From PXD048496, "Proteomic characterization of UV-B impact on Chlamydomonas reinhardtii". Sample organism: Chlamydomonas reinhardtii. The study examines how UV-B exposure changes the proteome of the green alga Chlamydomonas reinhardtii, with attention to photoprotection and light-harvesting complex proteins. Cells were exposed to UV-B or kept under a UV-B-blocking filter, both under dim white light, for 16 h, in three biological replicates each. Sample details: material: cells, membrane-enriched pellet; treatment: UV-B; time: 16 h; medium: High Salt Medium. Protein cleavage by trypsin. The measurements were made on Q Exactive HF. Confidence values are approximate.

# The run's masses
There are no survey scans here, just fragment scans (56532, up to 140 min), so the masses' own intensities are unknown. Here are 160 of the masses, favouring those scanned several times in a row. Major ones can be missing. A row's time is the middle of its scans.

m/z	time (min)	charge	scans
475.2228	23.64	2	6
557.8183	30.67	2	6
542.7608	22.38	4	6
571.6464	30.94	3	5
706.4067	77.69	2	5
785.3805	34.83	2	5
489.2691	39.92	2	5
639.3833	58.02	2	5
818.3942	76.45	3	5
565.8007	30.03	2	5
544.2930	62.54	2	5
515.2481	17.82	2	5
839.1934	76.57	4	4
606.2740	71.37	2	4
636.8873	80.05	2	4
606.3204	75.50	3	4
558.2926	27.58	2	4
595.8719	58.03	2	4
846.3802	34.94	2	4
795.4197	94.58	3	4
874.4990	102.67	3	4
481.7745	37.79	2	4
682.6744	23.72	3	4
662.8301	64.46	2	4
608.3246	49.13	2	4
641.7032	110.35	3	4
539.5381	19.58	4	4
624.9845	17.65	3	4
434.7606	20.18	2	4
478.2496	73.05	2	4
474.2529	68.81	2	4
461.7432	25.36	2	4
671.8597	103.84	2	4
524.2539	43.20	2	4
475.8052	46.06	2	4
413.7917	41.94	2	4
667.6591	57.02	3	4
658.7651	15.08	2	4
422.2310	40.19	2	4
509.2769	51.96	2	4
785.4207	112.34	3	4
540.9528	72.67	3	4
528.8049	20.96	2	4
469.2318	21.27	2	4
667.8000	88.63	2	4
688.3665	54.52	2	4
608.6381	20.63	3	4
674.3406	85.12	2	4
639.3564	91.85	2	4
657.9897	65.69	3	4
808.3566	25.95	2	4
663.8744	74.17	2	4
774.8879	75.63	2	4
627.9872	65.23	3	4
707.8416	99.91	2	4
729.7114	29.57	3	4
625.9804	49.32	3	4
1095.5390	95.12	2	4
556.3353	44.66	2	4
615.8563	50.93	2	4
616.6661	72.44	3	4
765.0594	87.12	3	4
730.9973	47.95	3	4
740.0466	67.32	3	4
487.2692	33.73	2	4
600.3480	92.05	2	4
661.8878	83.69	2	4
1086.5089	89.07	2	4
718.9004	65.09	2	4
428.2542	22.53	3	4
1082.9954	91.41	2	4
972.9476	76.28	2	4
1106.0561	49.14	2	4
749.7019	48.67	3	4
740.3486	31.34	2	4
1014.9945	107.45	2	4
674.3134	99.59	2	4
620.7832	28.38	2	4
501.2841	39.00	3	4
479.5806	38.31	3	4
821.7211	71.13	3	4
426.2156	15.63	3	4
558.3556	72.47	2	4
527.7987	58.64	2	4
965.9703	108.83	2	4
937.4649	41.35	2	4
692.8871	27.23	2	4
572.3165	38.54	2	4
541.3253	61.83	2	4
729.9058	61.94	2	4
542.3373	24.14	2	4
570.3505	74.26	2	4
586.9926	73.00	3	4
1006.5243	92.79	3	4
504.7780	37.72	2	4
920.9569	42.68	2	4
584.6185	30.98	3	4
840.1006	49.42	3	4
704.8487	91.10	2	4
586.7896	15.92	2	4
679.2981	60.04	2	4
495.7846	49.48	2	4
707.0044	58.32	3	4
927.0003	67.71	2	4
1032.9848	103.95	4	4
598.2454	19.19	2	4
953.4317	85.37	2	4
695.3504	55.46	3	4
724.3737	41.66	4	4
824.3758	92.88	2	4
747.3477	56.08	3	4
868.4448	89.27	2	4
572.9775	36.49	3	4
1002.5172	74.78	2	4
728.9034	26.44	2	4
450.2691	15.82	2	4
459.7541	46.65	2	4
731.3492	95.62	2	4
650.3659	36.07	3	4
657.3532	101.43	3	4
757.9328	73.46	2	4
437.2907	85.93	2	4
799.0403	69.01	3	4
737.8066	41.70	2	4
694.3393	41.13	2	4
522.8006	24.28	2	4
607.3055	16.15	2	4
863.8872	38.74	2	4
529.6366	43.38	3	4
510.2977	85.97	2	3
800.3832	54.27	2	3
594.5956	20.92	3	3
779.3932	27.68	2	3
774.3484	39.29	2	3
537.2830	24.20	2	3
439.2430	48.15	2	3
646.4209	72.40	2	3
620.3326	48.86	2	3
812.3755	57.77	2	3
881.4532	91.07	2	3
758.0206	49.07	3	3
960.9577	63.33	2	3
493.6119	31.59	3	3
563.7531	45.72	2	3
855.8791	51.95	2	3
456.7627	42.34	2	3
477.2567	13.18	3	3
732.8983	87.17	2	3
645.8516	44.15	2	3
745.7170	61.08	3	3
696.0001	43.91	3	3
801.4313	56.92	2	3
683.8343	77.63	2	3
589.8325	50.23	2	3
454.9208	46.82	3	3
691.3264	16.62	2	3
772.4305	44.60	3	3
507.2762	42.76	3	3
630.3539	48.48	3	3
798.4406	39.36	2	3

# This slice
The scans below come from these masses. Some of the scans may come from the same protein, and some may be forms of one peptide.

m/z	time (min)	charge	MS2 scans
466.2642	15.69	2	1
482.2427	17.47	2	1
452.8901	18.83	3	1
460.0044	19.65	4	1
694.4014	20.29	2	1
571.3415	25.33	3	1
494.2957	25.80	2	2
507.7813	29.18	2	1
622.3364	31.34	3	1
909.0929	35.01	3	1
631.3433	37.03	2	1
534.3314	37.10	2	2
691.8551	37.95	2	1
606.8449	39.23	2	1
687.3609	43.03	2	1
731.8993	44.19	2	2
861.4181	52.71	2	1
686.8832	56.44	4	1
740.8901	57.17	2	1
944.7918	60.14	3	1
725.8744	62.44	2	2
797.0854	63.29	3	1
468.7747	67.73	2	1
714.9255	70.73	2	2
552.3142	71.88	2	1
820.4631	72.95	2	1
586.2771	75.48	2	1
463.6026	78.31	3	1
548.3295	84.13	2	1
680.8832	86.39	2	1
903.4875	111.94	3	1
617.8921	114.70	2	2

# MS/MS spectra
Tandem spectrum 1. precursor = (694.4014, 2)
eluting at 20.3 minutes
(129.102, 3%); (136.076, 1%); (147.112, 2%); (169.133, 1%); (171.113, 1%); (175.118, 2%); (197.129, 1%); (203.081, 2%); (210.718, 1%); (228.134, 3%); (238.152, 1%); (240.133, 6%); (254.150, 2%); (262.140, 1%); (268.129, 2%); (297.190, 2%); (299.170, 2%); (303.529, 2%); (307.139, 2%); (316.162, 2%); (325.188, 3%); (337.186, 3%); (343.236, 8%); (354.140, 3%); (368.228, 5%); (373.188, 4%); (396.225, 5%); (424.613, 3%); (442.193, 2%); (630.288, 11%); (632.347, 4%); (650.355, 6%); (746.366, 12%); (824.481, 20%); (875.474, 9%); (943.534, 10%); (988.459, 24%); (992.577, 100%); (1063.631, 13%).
Annotation: a1 = 129.102, y1 = 147.112, int(PV-CO) = 169.133, int(PV) = 197.129, int(PAA) = 240.133, b2 = 254.150, a3 = 297.190, b3 = 325.188, int(PAAP) = 337.186, y3 = 343.236, a4 = 368.228, b4 = 396.225, y8 = 824.481, y10 = 992.577, y11 = 1063.631
Candidate sequences:
1. K(+27.99)PAAPAPSSPLPVK: very low
2. (+27.99)-KPAAPAPSSPLPVK: very low
Source protein: Uncharacterized protein (CHLRE_03g164000v5, A8IFN3), if the peptide is right

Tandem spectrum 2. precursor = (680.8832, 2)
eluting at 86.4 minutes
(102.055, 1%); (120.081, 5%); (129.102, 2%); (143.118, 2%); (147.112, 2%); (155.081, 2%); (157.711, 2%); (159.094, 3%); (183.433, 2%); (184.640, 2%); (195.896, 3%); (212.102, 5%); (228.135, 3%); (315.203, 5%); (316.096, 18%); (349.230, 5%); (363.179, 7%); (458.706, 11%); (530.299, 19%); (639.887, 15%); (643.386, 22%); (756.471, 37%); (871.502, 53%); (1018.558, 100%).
Annotation: immonium F = 120.081, b2-H2O = 155.081, b3-H2O = 212.102, int(IGG) = 228.135, y5 = 530.299, y6 = 643.386, y7 = 756.471, y8 = 871.502, y9 = 1018.558
Candidate sequences:
1. ATGLFDIIGGLQR: high
Source protein: Vacuolar protein sorting-associated protein 35 (CHLRE_01g029650v5, A0A2K3E6N4)

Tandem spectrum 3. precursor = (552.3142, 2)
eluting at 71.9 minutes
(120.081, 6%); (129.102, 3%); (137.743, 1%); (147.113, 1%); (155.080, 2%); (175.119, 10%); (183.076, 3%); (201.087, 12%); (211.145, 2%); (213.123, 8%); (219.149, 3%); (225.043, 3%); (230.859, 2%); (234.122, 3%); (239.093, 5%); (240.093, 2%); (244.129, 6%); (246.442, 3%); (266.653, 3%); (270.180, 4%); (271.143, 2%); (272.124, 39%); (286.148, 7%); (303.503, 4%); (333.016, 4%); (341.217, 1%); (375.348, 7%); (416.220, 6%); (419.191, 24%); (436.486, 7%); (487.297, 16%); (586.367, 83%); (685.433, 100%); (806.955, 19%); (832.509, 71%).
Annotation: immonium F = 120.081, y1 = 175.119, b2-H2O = 183.076, b2 = 201.087, a3 = 244.129, int(VVA) = 270.180, b3 = 272.124, y2-NH3 = 286.148, b4 = 419.191, y4 = 487.297, y5 = 586.367, y6 = 685.433, y7 = 832.509
Candidate sequences:
1. (+27.99)-TAAFVVALQR: high
Source protein: Glutamate dehydrogenase (CHLRE_05g232150v5, A0A2K3DS23)

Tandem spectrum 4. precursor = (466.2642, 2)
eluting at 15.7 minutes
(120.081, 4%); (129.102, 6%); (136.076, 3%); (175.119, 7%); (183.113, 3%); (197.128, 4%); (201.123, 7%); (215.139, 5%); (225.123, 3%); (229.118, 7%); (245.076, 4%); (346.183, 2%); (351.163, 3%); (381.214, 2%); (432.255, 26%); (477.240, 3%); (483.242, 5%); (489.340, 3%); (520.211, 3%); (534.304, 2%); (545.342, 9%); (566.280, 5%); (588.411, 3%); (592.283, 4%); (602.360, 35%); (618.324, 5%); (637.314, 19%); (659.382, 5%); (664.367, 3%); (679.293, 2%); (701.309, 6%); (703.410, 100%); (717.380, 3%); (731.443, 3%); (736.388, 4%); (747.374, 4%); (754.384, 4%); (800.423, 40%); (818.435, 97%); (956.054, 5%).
Annotation: y1 = 175.119, a2 = 201.123, b2 = 229.118, y4 = 432.255, y5 = 545.342, y6 = 602.360, y7 = 703.410, y8-H2O = 800.423, y8 = 818.435
Candidate sequences:
1. IDTGLGTVR: very high
Source protein: BAR domain-containing protein (CHLRE_09g392500v5, A8IZS7)

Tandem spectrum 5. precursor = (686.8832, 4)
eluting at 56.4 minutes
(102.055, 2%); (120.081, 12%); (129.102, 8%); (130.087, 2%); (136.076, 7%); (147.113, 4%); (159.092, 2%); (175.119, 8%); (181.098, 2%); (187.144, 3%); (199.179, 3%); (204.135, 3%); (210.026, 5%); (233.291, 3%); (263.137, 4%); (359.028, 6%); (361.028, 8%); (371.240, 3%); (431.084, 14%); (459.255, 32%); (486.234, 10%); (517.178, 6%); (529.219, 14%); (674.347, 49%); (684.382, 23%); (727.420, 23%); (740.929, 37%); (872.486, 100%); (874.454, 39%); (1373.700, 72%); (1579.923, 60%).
Annotation: immonium E = 102.055, immonium F = 120.081, y1-H2O = 129.102, y1-NH3 = 130.087, immonium Y = 136.076, y1 = 147.113, y2 = 204.135, int(YV) = 263.137, y5 = 459.255, y14^2 = 684.382, b9 = 727.420, y15^2 = 740.929, b17^2 = 872.486, y16 = 1579.923
Candidate sequences:
1. LKAAGASGAFQYVIIRPGGLVSEPGTGK: high
Source protein: NAD(P)-binding domain-containing protein (CHLRE_06g300700v5, A0A2K3DR14)

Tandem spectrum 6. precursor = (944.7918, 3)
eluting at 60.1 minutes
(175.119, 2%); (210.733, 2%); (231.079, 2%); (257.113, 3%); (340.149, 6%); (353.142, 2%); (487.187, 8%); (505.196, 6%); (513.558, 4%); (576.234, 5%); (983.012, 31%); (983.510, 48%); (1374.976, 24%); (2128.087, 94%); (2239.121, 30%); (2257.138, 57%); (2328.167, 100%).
Annotation: y1 = 175.119, b2 = 257.113, b3-H2O = 340.149, b4-H2O = 487.187, b4 = 505.196, b5 = 576.234, y17^2 = 983.012, y17^2 M+1 = 983.510, y18 = 2128.087, y19-H2O = 2239.121, y19 = 2257.138, y20 = 2328.167
Candidate sequences:
1. (+27.99)-EVTM(+15.99)AEYNATPLVYLQSPDRHPTR: low
Source protein: Uncharacterized protein (CHLRE_12g499800v5, A0A2K3D3A4), if the peptide is right

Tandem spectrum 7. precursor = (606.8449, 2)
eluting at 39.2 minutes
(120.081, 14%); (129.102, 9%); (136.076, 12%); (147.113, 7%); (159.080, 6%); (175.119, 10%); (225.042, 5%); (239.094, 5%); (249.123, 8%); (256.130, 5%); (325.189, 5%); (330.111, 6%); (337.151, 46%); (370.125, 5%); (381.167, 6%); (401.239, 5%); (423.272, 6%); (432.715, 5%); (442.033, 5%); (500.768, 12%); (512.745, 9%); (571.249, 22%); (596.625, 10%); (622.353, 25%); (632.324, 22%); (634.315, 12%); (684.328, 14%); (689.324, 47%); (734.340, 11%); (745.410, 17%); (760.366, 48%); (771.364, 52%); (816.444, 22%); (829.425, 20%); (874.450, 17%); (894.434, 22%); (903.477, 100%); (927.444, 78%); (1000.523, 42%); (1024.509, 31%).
Annotation: y1-H2O = 129.102, y1 = 147.113, int(PSA) = 256.130, y10^2 = 500.768, y6 = 632.324, y7 = 745.410, y8 = 816.444, y9 = 903.477, y10 = 1000.523
Candidate sequences:
1. LVPSALGDALEK: very high
Source protein: Uncharacterized protein (CHLRE_12g547050v5, A8IYB6)

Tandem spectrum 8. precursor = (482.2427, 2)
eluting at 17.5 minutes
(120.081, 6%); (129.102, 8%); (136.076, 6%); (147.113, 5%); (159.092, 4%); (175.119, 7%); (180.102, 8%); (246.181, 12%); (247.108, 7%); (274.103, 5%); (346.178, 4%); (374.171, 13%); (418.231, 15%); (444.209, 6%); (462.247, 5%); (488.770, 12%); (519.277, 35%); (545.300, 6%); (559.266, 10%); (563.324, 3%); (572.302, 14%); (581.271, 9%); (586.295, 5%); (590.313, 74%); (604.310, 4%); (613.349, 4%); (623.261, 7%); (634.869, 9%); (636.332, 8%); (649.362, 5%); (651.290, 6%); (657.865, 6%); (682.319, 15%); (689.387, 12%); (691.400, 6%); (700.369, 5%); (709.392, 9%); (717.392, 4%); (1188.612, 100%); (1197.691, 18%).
Annotation: y1-H2O = 129.102, immonium Y = 136.076, y1 = 147.113, y2 = 246.181, a2 = 247.108, int(TGD) = 274.103, a3 = 346.178, b3 = 374.171, y4 = 418.231, y5 = 519.277, y6-H2O = 572.302, y6 = 590.313, y7 = 689.387
Candidate sequences:
1. (-17.03)-QYVATGDVK: very high
Source protein: Uncharacterized protein (CHLRE_03g164000v5, A8IFN3)

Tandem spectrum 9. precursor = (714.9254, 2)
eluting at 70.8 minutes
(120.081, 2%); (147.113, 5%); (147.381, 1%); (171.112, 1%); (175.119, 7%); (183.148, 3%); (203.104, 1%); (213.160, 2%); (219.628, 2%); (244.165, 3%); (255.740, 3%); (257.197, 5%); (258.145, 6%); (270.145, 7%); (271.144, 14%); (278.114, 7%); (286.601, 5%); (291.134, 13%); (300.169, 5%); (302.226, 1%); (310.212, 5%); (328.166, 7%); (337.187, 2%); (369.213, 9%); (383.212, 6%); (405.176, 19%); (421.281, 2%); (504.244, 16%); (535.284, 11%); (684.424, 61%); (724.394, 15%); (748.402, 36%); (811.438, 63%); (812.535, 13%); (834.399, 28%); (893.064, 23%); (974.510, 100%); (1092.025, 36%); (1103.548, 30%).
Annotation: y1 = 147.113, y2-H2O = 258.145, b2 = 291.134, int(PVL) = 310.212, b3 = 405.176, b4 = 504.244, y6 = 684.424
Candidate sequences:
1. (+27.99)-VYNVLKPVLVEK: high
Source protein: NAD(P)-binding domain-containing protein (CHLRE_06g300700v5, A0A2K3DR14)

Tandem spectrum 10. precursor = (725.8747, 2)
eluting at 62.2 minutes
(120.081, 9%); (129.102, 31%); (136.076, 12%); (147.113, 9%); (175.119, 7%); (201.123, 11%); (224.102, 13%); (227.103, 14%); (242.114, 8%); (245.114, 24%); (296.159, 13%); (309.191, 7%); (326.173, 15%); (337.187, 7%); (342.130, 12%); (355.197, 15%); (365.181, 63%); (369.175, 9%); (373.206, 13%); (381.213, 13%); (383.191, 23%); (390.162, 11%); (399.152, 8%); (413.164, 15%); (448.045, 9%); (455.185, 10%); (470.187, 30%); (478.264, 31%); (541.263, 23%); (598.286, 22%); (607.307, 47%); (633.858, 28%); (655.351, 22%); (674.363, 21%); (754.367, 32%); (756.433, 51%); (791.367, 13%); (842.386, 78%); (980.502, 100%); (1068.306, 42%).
Annotation: int(PGS-H2O) = 224.102, y2-H2O = 227.103, int(PGS) = 242.114, y2 = 245.114, b3 = 296.159, int(PED) = 342.130, y3-H2O = 355.197, b4-H2O = 365.181, y3 = 373.206, b4 = 383.191, int(GPED) = 399.152, int(PEDA) = 413.164, b5-H2O = 478.264, y5-H2O = 541.263, y8 = 842.386
Candidate sequences:
1. (+27.99)-IPGSILGPEDAKPE: low
Source protein: Cytochrome c oxidase subunit (COX90, Q8LK22), if the peptide is right

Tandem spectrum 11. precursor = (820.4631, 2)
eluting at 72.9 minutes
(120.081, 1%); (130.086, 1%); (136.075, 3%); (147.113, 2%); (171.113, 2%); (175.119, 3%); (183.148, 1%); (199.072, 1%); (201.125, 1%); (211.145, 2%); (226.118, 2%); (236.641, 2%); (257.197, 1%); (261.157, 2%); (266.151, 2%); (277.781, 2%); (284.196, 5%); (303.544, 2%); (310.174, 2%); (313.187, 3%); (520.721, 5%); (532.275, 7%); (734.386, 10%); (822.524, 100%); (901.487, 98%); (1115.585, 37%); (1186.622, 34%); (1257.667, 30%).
Annotation: b2 = 171.113, y1 = 175.119, int(PI-CO) = 183.148, int(VT) = 201.125, int(PI) = 211.145, b3 = 284.196, y8 = 901.487, y10 = 1115.585, y11 = 1186.622, y12 = 1257.667
Candidate sequences:
1. LGLVAADVPIVGC(+57.02)VTR: high
Source protein: starch synthase (CHLRE_13g579598v5, A0A2K3D094)

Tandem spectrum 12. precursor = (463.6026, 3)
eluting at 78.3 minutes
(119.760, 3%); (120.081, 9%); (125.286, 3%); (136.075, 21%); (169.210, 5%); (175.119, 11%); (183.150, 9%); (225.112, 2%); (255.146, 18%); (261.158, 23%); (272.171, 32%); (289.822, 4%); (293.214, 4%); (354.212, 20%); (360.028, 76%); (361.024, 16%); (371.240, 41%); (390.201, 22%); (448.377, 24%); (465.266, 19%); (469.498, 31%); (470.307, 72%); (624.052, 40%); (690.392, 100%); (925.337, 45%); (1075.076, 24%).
Annotation: immonium F = 120.081, immonium Y = 136.075, y1 = 175.119, y2-NH3 = 255.146, b2 = 261.158, y2 = 272.171, y3-NH3 = 354.212, y3 = 371.240, b3 = 390.201, y4 = 470.307, y6 = 690.392
Candidate sequences:
1. IFEVPLGYVVPR: very high
Source protein: Cytochrome c oxidase subunit (COX90, Q8LK22)

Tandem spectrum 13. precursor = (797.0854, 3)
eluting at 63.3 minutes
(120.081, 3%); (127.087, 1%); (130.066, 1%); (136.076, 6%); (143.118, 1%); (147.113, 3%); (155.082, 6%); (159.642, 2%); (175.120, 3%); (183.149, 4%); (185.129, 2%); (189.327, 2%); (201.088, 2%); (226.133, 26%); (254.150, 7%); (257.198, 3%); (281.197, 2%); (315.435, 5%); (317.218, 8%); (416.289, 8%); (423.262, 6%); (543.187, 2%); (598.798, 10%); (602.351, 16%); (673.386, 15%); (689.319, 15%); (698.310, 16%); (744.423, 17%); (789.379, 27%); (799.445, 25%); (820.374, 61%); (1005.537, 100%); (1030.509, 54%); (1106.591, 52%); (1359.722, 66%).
Annotation: immonium F = 120.081, int(GP-CO) = 127.087, immonium Y = 136.076, y1 = 147.113, int(GP) = 155.082, int(PGV) = 254.150, y3 = 317.218, y4 = 416.289, y6 = 602.351, y7 = 673.386, y8 = 744.423, b8 = 820.374, y11 = 1005.537, b10 = 1030.509, y12 = 1106.591, y15 = 1359.722
Candidate sequences:
1. YGGKEDLGPLPGVTGGFAAGEVGLK: high
Source protein: Uncharacterized protein (CHLRE_03g164000v5, A8IFN3)

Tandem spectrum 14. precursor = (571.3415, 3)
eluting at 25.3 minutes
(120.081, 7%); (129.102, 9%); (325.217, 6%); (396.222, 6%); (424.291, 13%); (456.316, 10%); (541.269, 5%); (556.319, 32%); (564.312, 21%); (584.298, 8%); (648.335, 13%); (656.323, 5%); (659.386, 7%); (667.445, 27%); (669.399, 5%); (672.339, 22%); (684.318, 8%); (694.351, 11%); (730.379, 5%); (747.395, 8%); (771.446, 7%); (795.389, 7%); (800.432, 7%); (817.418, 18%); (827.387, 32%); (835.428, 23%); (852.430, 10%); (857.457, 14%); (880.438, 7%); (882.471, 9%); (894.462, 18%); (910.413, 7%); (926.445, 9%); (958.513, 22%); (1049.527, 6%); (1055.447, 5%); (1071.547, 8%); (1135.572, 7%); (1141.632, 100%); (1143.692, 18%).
Annotation: none made
Candidate sequences: no peptide assigned

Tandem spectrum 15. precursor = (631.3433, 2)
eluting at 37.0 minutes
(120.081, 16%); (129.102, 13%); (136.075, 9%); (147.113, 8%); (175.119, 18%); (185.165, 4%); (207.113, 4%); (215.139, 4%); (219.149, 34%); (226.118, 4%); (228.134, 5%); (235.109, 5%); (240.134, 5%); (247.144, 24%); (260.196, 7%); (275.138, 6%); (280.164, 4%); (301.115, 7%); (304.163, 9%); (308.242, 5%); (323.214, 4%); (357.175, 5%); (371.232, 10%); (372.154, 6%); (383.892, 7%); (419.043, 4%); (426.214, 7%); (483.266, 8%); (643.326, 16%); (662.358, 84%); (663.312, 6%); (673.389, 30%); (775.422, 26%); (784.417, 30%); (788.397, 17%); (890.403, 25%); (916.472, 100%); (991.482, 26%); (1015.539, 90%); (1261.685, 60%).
Annotation: immonium F = 120.081, y1-H2O = 129.102, y1 = 147.113, a2 = 219.149, b2 = 247.144, y2 = 260.196, int(DQG) = 301.115, int(LDQ) = 357.175, y3-NH3 = 371.232, y6 = 673.389, y7-NH3 = 784.417, y8 = 916.472, y9 = 1015.539, precursor = 1261.685
Candidate sequences:
1. VFVDQGLDQLK: very high
Source protein: Uncharacterized protein (CHLRE_10g444800v5, A8IHW6)

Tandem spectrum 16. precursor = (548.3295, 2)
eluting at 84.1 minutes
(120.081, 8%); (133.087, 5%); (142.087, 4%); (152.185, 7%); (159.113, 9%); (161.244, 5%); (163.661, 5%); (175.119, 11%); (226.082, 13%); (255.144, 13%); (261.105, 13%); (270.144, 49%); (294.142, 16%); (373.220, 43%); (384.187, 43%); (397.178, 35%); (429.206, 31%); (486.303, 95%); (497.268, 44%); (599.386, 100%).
Annotation: b1 = 142.087, y1 = 175.119, y2-NH3 = 255.144, b2 = 270.144, y3 = 373.220, b3 = 384.187, y4 = 486.303, b4 = 497.268, y5 = 599.386
Candidate sequences:
1. (+27.99)-LQNLLLTPR: high
Source protein: Glutamate dehydrogenase (CHLRE_05g232150v5, A0A2K3DS23)

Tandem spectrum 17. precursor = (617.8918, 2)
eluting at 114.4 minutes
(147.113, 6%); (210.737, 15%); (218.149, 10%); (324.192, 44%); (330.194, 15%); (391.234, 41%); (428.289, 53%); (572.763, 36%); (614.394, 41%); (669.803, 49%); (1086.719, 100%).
Annotation: y1 = 147.113, y2 = 218.149, b3 = 324.192, y4 = 428.289, y6 = 614.394
Candidate sequences:
1. (-17.03)-QLVALLSVPLAK: high
Source protein: Vacuolar protein sorting-associated protein 35 (CHLRE_01g029650v5, A0A2K3E6N4)

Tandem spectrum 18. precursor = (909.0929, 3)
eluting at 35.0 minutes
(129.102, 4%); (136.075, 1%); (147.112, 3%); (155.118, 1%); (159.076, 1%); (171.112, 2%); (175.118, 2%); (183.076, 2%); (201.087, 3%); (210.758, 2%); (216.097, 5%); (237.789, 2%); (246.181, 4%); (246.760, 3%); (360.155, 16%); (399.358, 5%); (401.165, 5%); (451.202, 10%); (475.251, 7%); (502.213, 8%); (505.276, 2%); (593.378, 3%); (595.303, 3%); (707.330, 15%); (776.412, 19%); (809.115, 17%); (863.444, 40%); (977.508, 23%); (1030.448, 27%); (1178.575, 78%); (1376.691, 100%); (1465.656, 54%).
Annotation: y1-H2O = 129.102, y1 = 147.112, int(AS) = 159.076, int(EA-H2O) = 183.076, int(EA) = 201.087, int(SQ) = 216.097, y2 = 246.181, int(PTSD) = 401.165, b9-H2O^2 = 451.202, y4 = 475.251, b4 = 502.213, y7 = 776.412, y8 = 863.444, y11 = 1178.575, y13 = 1376.691
Candidate sequences:
1. (+42.01)-SKDEASTSASQQSPTSDISSTINDVK: high
Source protein: Uncharacterized protein (CHLRE_10g444800v5, A8IHW6)

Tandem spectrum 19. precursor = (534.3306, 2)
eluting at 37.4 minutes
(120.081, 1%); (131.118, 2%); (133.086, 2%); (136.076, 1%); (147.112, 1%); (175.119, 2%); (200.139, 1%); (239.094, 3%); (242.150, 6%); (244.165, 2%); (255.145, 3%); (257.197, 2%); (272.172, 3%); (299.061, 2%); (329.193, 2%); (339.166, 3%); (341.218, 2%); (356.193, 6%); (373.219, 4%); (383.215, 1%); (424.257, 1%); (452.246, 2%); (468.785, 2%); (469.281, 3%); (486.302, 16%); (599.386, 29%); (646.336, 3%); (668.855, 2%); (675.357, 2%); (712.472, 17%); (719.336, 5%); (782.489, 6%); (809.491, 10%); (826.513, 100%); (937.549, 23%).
Against scan 16, this peptide measures about 28.00 Da lighter. The peaks in common include that scan's y1, y3, y4 and y5. Shifted by that mass: that scan's b2 to 242.150, b3 to 356.193, b4 to 469.281.
Annotation: y1 = 175.119, b2 = 242.150, y2-NH3 = 255.145, y2 = 272.172, b3-NH3 = 339.166, int(NLL) = 341.218, b3 = 356.193, y3 = 373.219, b4-NH3 = 452.246, y8-H2O^2 = 468.785, b4 = 469.281, y4 = 486.302, y5 = 599.386, y6 = 712.472, y7-NH3 = 809.491, y7 = 826.513, y8-NH3 = 937.549
Candidate sequences:
1. LQNLLLTPR: very high
Source protein: Glutamate dehydrogenase (CHLRE_05g232150v5, A0A2K3DS23)

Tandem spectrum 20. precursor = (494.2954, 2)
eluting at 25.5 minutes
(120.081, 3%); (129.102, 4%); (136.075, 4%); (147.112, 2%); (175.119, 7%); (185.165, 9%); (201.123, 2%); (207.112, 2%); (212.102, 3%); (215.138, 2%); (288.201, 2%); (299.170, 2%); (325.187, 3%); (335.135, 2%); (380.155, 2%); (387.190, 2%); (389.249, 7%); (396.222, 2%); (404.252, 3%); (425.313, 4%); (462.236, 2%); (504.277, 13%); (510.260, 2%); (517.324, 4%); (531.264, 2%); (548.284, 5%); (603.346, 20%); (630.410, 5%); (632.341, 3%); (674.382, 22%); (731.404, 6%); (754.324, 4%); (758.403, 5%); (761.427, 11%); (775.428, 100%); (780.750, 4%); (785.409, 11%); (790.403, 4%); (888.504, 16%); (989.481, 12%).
Annotation: y1 = 175.119, a2 = 185.165, int(LT) = 215.138, y3 = 389.249, y4 = 504.277, y5 = 603.346, y6 = 674.382, y7-NH3 = 758.403, y7 = 775.428, y8 = 888.504
Candidate sequences:
1. VLTAVDLTR: very high
Source protein: NAD(P)-binding domain-containing protein (CHLRE_06g300700v5, A0A2K3DR14)

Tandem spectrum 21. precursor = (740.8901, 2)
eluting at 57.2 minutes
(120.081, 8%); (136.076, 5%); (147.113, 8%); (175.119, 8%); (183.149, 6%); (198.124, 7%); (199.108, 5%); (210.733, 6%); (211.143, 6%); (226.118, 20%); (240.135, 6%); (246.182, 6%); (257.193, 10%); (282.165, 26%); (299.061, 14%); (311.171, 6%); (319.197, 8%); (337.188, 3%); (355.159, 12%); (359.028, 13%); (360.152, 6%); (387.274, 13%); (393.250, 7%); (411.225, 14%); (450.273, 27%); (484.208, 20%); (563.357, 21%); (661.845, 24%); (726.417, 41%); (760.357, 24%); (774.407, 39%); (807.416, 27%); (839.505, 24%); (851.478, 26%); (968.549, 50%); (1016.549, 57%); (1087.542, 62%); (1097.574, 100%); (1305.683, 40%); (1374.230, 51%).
Annotation: immonium F = 120.081, immonium Y = 136.076, y1 = 147.113, int(PQ-CO) = 198.124, int(PQ) = 226.118, y2 = 246.182, int(PQE) = 355.159, y3 = 393.250, y4 = 450.273, int(PQEE) = 484.208, y5 = 563.357, y11^2 = 661.845, y6 = 726.417, int(PQEEIY) = 760.357, y7 = 839.505, y8 = 968.549, y9 = 1097.574, y11-NH3 = 1305.683
Candidate sequences:
1. ASPQEEIYIGFVK: very high
Source protein: Uncharacterized protein (CHLRE_03g164000v5, A8IFN3)

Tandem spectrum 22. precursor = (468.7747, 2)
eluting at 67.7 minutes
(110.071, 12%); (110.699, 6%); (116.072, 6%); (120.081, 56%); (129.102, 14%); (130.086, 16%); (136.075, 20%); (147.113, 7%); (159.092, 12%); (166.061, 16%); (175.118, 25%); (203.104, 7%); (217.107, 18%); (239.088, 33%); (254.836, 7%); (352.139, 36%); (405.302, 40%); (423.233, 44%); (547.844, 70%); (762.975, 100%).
Annotation: none made
Candidate sequences: unknown

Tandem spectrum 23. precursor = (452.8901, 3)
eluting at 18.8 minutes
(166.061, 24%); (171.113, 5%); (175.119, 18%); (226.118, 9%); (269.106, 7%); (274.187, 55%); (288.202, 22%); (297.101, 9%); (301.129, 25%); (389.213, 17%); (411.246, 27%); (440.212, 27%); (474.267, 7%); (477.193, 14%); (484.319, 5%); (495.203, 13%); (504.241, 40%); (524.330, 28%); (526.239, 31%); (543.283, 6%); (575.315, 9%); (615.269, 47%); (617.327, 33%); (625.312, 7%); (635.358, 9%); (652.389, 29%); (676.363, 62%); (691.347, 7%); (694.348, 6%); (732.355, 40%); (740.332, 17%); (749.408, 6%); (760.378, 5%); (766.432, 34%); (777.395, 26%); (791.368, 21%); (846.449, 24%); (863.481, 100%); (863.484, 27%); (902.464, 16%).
Annotation: y1 = 175.119, y2 = 274.187, b2 = 301.129, y3 = 389.213, int(PQVD) = 440.212, y4 = 504.241, b4 = 526.239, y5 = 617.327, b5 = 625.312, y6 = 732.355, b6 = 740.332
Candidate sequences:
1. YHPQVDLDDVR: very high
Source protein: Glutamate dehydrogenase (CHLRE_05g232150v5, A0A2K3DS23)

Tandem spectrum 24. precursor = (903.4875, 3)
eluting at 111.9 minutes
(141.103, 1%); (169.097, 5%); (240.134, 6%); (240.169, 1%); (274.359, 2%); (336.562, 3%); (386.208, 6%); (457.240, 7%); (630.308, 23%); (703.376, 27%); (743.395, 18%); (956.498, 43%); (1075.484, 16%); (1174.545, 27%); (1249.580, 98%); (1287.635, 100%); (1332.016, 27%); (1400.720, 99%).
Annotation: int(PA-CO) = 141.103, int(PA) = 169.097, int(PAA) = 240.134, y6 = 630.308, b6 = 703.376, y7 = 743.395, y10 = 956.498, b9 = 1075.484, b10 = 1174.545, b11 = 1287.635, b12 = 1400.720
Candidate sequences:
1. (-17.03)-QDILLHPC(+57.02)DVLIPAAIGGVIGPEEAK: high
Source protein: Glutamate dehydrogenase (CHLRE_05g232150v5, A0A2K3DS23)

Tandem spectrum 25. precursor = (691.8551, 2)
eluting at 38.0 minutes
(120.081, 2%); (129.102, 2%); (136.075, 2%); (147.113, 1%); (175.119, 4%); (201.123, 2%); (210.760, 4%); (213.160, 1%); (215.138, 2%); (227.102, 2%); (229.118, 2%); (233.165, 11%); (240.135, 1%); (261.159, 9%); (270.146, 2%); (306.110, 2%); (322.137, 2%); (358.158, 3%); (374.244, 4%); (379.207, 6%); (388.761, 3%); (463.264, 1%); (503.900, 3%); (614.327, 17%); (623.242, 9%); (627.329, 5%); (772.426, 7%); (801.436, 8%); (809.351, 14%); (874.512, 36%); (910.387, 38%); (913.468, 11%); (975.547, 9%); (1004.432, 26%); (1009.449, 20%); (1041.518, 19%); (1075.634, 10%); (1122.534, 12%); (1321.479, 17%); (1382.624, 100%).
Annotation: immonium F = 120.081, y1-H2O = 129.102, y1 = 147.113, a2 = 233.165, b2 = 261.159, b3 = 374.244, y6 = 623.242, y8 = 809.351, y9 = 910.387, y10 = 1009.449, y11 = 1122.534
Candidate sequences:
1. FILVTSVGC(+57.02)GDSK: very high
Source protein: NAD(P)-binding domain-containing protein (CHLRE_06g300700v5, A0A2K3DR14)

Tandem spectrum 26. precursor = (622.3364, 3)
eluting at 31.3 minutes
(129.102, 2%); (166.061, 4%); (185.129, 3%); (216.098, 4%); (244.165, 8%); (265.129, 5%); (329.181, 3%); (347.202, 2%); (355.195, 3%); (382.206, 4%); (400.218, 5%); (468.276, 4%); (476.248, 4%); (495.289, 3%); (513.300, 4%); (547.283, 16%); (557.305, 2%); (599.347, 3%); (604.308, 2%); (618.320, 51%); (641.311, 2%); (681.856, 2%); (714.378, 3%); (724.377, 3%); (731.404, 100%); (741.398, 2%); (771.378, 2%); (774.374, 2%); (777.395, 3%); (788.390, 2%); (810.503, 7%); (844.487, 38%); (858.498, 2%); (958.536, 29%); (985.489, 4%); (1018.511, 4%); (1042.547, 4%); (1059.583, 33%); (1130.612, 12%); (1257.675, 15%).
Annotation: y1-H2O = 129.102, b1 = 166.061, y2 = 244.165, b2 = 265.129, y5-NH3 = 468.276, y7 = 599.347, b10 = 1018.511, y13 = 1257.675
Candidate sequences:
1. (+27.99)-HVASGKPLAEFTGGAAVPK: low
Source protein: Glutamate dehydrogenase (CHLRE_05g232150v5, A0A2K3DS23), if the peptide is right

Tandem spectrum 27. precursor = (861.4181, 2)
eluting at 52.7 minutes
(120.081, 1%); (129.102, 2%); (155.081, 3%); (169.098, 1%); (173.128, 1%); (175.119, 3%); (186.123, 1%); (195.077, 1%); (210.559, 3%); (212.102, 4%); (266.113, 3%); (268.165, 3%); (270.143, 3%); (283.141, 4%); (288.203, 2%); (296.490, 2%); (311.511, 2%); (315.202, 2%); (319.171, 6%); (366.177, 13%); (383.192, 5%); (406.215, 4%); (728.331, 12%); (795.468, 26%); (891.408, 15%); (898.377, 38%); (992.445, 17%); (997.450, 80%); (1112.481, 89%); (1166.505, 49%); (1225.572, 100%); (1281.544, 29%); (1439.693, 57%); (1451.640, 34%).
Annotation: immonium F = 120.081, int(PA) = 169.098, y1 = 175.119, b2-NH3 = 195.077, b2 = 212.102, b3-NH3 = 266.113, int(PAT) = 270.143, b3 = 283.141, b4-H2O = 366.177, y9 = 898.377, y10 = 997.450, y11 = 1112.481, y12 = 1225.572, y14 = 1439.693
Candidate sequences:
1. NPATILDVGC(+57.02)GFGGTSR: high
Source protein: Cyanobacterial-type MPBQ/MSBQ methyltransferase (CHLRE_14g624350v5, Q6WEE4)

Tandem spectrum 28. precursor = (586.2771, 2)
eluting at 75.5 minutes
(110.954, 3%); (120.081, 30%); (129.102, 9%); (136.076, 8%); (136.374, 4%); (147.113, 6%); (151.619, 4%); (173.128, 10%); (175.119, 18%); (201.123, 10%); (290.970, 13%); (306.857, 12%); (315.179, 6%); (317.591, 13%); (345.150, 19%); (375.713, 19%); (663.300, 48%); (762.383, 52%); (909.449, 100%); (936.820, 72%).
Annotation: immonium F = 120.081, y1 = 175.119, y5 = 663.300, y6 = 762.383, y7 = 909.449
Candidate sequences:
1. FDFVDEMLR: very high
Source protein: Cyanobacterial-type MPBQ/MSBQ methyltransferase (CHLRE_14g624350v5, Q6WEE4)

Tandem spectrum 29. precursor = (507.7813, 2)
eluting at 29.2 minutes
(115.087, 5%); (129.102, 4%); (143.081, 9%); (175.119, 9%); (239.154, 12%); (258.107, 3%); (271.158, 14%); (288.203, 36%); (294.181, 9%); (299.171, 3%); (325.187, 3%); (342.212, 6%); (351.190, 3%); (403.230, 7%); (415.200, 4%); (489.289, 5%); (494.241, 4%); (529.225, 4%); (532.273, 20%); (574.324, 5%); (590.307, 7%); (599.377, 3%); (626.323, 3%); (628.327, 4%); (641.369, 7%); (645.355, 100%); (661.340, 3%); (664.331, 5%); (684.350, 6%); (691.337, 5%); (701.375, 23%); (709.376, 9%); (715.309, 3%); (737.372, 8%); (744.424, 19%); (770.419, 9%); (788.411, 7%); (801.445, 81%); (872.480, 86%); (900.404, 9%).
Annotation: a2 = 115.087, b2 = 143.081, y1 = 175.119, y2 = 288.203, int(AAGV) = 299.171, y3 = 403.230, y4 = 532.273, y5-NH3 = 628.327, y5 = 645.355, y6 = 744.424, y7 = 801.445, y8 = 872.480
Candidate sequences:
1. AAAGVLEDLR: very high
Source protein: Uncharacterized protein (CHLRE_10g444800v5, A8IHW6)

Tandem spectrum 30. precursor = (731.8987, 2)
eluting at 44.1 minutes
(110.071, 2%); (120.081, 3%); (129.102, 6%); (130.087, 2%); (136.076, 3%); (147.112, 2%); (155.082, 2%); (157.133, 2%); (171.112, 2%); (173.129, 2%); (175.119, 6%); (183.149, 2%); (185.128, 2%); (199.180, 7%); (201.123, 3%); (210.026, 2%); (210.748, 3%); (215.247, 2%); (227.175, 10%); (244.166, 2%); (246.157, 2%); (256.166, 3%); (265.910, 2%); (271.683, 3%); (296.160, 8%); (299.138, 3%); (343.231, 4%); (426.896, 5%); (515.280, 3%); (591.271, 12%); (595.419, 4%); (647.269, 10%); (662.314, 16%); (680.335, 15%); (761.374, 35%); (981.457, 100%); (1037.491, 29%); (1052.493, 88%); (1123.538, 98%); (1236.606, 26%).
Annotation: immonium Y = 136.076, int(LA-CO) = 157.133, int(VA) = 171.112, y1 = 175.119, int(LA) = 185.128, a2 = 199.180, b2 = 227.175, y2 = 246.157, int(LAA) = 256.166, y5 = 591.271, y6 = 662.314, y7 = 761.374, y9 = 981.457, y10 = 1052.493, y11 = 1123.538, y12 = 1236.606
Candidate sequences:
1. LLLAAGYVASEEAR: very high
Source protein: Vacuolar protein sorting-associated protein 35 (CHLRE_01g029650v5, A0A2K3E6N4)

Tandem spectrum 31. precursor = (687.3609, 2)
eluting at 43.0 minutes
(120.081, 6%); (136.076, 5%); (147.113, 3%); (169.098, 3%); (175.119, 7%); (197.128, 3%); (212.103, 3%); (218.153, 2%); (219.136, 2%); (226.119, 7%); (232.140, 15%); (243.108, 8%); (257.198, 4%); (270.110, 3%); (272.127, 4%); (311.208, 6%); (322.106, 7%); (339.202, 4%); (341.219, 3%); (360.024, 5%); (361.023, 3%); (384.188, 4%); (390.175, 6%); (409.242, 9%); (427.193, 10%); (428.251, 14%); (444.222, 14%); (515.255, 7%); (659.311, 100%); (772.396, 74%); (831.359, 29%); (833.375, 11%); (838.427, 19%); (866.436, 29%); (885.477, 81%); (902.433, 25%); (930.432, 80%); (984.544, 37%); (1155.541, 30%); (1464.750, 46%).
Annotation: immonium F = 120.081, int(AP) = 169.098, y1 = 175.119, y2 = 232.140, b3 = 243.108, int(PDG) = 270.110, b4 = 390.175, y4-NH3 = 427.193, y4 = 444.222, y5 = 515.255, y7 = 659.311, y8 = 772.396, y9 = 885.477, y10 = 984.544
Candidate sequences:
1. GGQFVLLGSAPDGR: very high
Source protein: starch synthase (CHLRE_13g579598v5, A0A2K3D094)

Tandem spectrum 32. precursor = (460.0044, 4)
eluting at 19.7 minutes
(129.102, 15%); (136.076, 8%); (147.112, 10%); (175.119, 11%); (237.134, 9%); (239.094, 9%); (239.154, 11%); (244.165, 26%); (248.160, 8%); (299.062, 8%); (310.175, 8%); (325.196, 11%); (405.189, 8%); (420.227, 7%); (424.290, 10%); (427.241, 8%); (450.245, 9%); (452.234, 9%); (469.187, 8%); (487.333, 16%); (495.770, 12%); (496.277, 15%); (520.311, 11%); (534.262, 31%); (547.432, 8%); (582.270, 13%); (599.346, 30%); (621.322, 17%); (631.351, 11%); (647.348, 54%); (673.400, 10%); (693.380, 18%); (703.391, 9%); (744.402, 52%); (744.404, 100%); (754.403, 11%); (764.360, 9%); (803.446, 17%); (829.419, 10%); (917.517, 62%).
Annotation: y1-H2O = 129.102, y1 = 147.112, b2 = 237.134, y2 = 244.165, b10^2 = 495.770, y7 = 599.346, y14^2 = 693.380
Candidate sequences:
1. HVASGKPLAEFTGGAAVPK: high
Source protein: Glutamate dehydrogenase (CHLRE_05g232150v5, A0A2K3DS23)

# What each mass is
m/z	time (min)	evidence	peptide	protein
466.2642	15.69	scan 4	IDTGLGTVR	BAR domain-containing protein (A8IZS7)
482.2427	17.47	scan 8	(-17.03)-QYVATGDVK	Uncharacterized protein (A8IFN3)
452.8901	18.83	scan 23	YHPQVDLDDVR	Glutamate dehydrogenase (A0A2K3DS23)
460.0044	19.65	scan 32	HVASGKPLAEFTGGAAVPK	Glutamate dehydrogenase (A0A2K3DS23)
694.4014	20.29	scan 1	K(+27.99)PAAPAPSSPLPVK (only a guess)	Uncharacterized protein (A8IFN3), if the peptide is right
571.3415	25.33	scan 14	no label	-
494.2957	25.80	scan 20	VLTAVDLTR	NAD(P)-binding domain-containing protein (A0A2K3DR14)
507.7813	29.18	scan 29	AAAGVLEDLR	Uncharacterized protein (A8IHW6)
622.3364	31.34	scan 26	(+27.99)-HVASGKPLAEFTGGAAVPK (only a guess)	Glutamate dehydrogenase (A0A2K3DS23), if the peptide is right
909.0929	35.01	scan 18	(+42.01)-SKDEASTSASQQSPTSDISSTINDVK	Uncharacterized protein (A8IHW6)
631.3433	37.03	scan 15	VFVDQGLDQLK	Uncharacterized protein (A8IHW6)
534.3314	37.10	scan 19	LQNLLLTPR	Glutamate dehydrogenase (A0A2K3DS23)
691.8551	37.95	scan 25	FILVTSVGC(+57.02)GDSK	NAD(P)-binding domain-containing protein (A0A2K3DR14)
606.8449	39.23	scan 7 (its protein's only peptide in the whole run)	LVPSALGDALEK	Uncharacterized protein (A8IYB6) (rests on one peptide)
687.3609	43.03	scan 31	GGQFVLLGSAPDGR	starch synthase (A0A2K3D094)
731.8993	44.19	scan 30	LLLAAGYVASEEAR	Vacuolar protein sorting-associated protein 35 (A0A2K3E6N4)
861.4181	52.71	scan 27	NPATILDVGC(+57.02)GFGGTSR	Cyanobacterial-type MPBQ/MSBQ methyltransferase (Q6WEE4)
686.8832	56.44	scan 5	LKAAGASGAFQYVIIRPGGLVSEPGTGK	NAD(P)-binding domain-containing protein (A0A2K3DR14)
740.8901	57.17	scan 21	ASPQEEIYIGFVK	Uncharacterized protein (A8IFN3)
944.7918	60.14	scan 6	(+27.99)-EVTM(+15.99)AEYNATPLVYLQSPDRHPTR (only a guess)	Uncharacterized protein (A0A2K3D3A4), if the peptide is right
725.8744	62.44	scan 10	(+27.99)-IPGSILGPEDAKPE (only a guess)	COX90, if the peptide is right
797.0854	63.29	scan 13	YGGKEDLGPLPGVTGGFAAGEVGLK	Uncharacterized protein (A8IFN3)
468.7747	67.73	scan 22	no label	-
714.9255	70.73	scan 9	(+27.99)-VYNVLKPVLVEK	NAD(P)-binding domain-containing protein (A0A2K3DR14)
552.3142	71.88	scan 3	(+27.99)-TAAFVVALQR	Glutamate dehydrogenase (A0A2K3DS23)
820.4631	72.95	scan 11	LGLVAADVPIVGC(+57.02)VTR	starch synthase (A0A2K3D094)
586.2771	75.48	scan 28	FDFVDEMLR	Cyanobacterial-type MPBQ/MSBQ methyltransferase (Q6WEE4)
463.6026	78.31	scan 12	IFEVPLGYVVPR	COX90
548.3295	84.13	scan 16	(+27.99)-LQNLLLTPR	Glutamate dehydrogenase (A0A2K3DS23)
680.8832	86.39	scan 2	ATGLFDIIGGLQR	Vacuolar protein sorting-associated protein 35 (A0A2K3E6N4)
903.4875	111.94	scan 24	(-17.03)-QDILLHPC(+57.02)DVLIPAAIGGVIGPEEAK	Glutamate dehydrogenase (A0A2K3DS23)
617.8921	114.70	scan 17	(-17.03)-QLVALLSVPLAK	Vacuolar protein sorting-associated protein 35 (A0A2K3E6N4)

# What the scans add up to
- Scans 2, 17 and 30: 3 peptides of Vacuolar protein sorting-associated protein 35 (CHLRE_01g029650v5, A0A2K3E6N4). These scans cover residues 406-417, 696-709 and 736-748 of its 933 residues.
- Scans 3, 16, 19, 23, 24 and 32: 5 peptides of Glutamate dehydrogenase (CHLRE_05g232150v5, A0A2K3DS23). These scans cover residues 61-69, 108-118, 294-338 and 428-437 of its 448 residues. Scan 26 may belong here too.
- Scans 5, 9, 20 and 25: 4 peptides of NAD(P)-binding domain-containing protein (CHLRE_06g300700v5, A0A2K3DR14). These scans cover residues 152-164, 171-182, 189-216 and 251-259 of its 271 residues.
- Scans 8, 13 and 21: 3 peptides of Uncharacterized protein (CHLRE_03g164000v5, A8IFN3). These scans cover residues 39-51 and 158-191 of its 233 residues. Scan 1 may belong here too.
- Scans 11 and 31: 2 peptides of starch synthase (CHLRE_13g579598v5, A0A2K3D094). These scans cover residues 212-227 and 248-261 of its 416 residues.
- Scans 15, 18 and 29: 3 peptides of Uncharacterized protein (CHLRE_10g444800v5, A8IHW6). These scans cover residues 2-27, 79-89 and 209-218 of its 259 residues.
- Scans 27 and 28: 2 peptides of Cyanobacterial-type MPBQ/MSBQ methyltransferase (CHLRE_14g624350v5, Q6WEE4). These scans cover residues 168-176 and 182-198 of its 425 residues.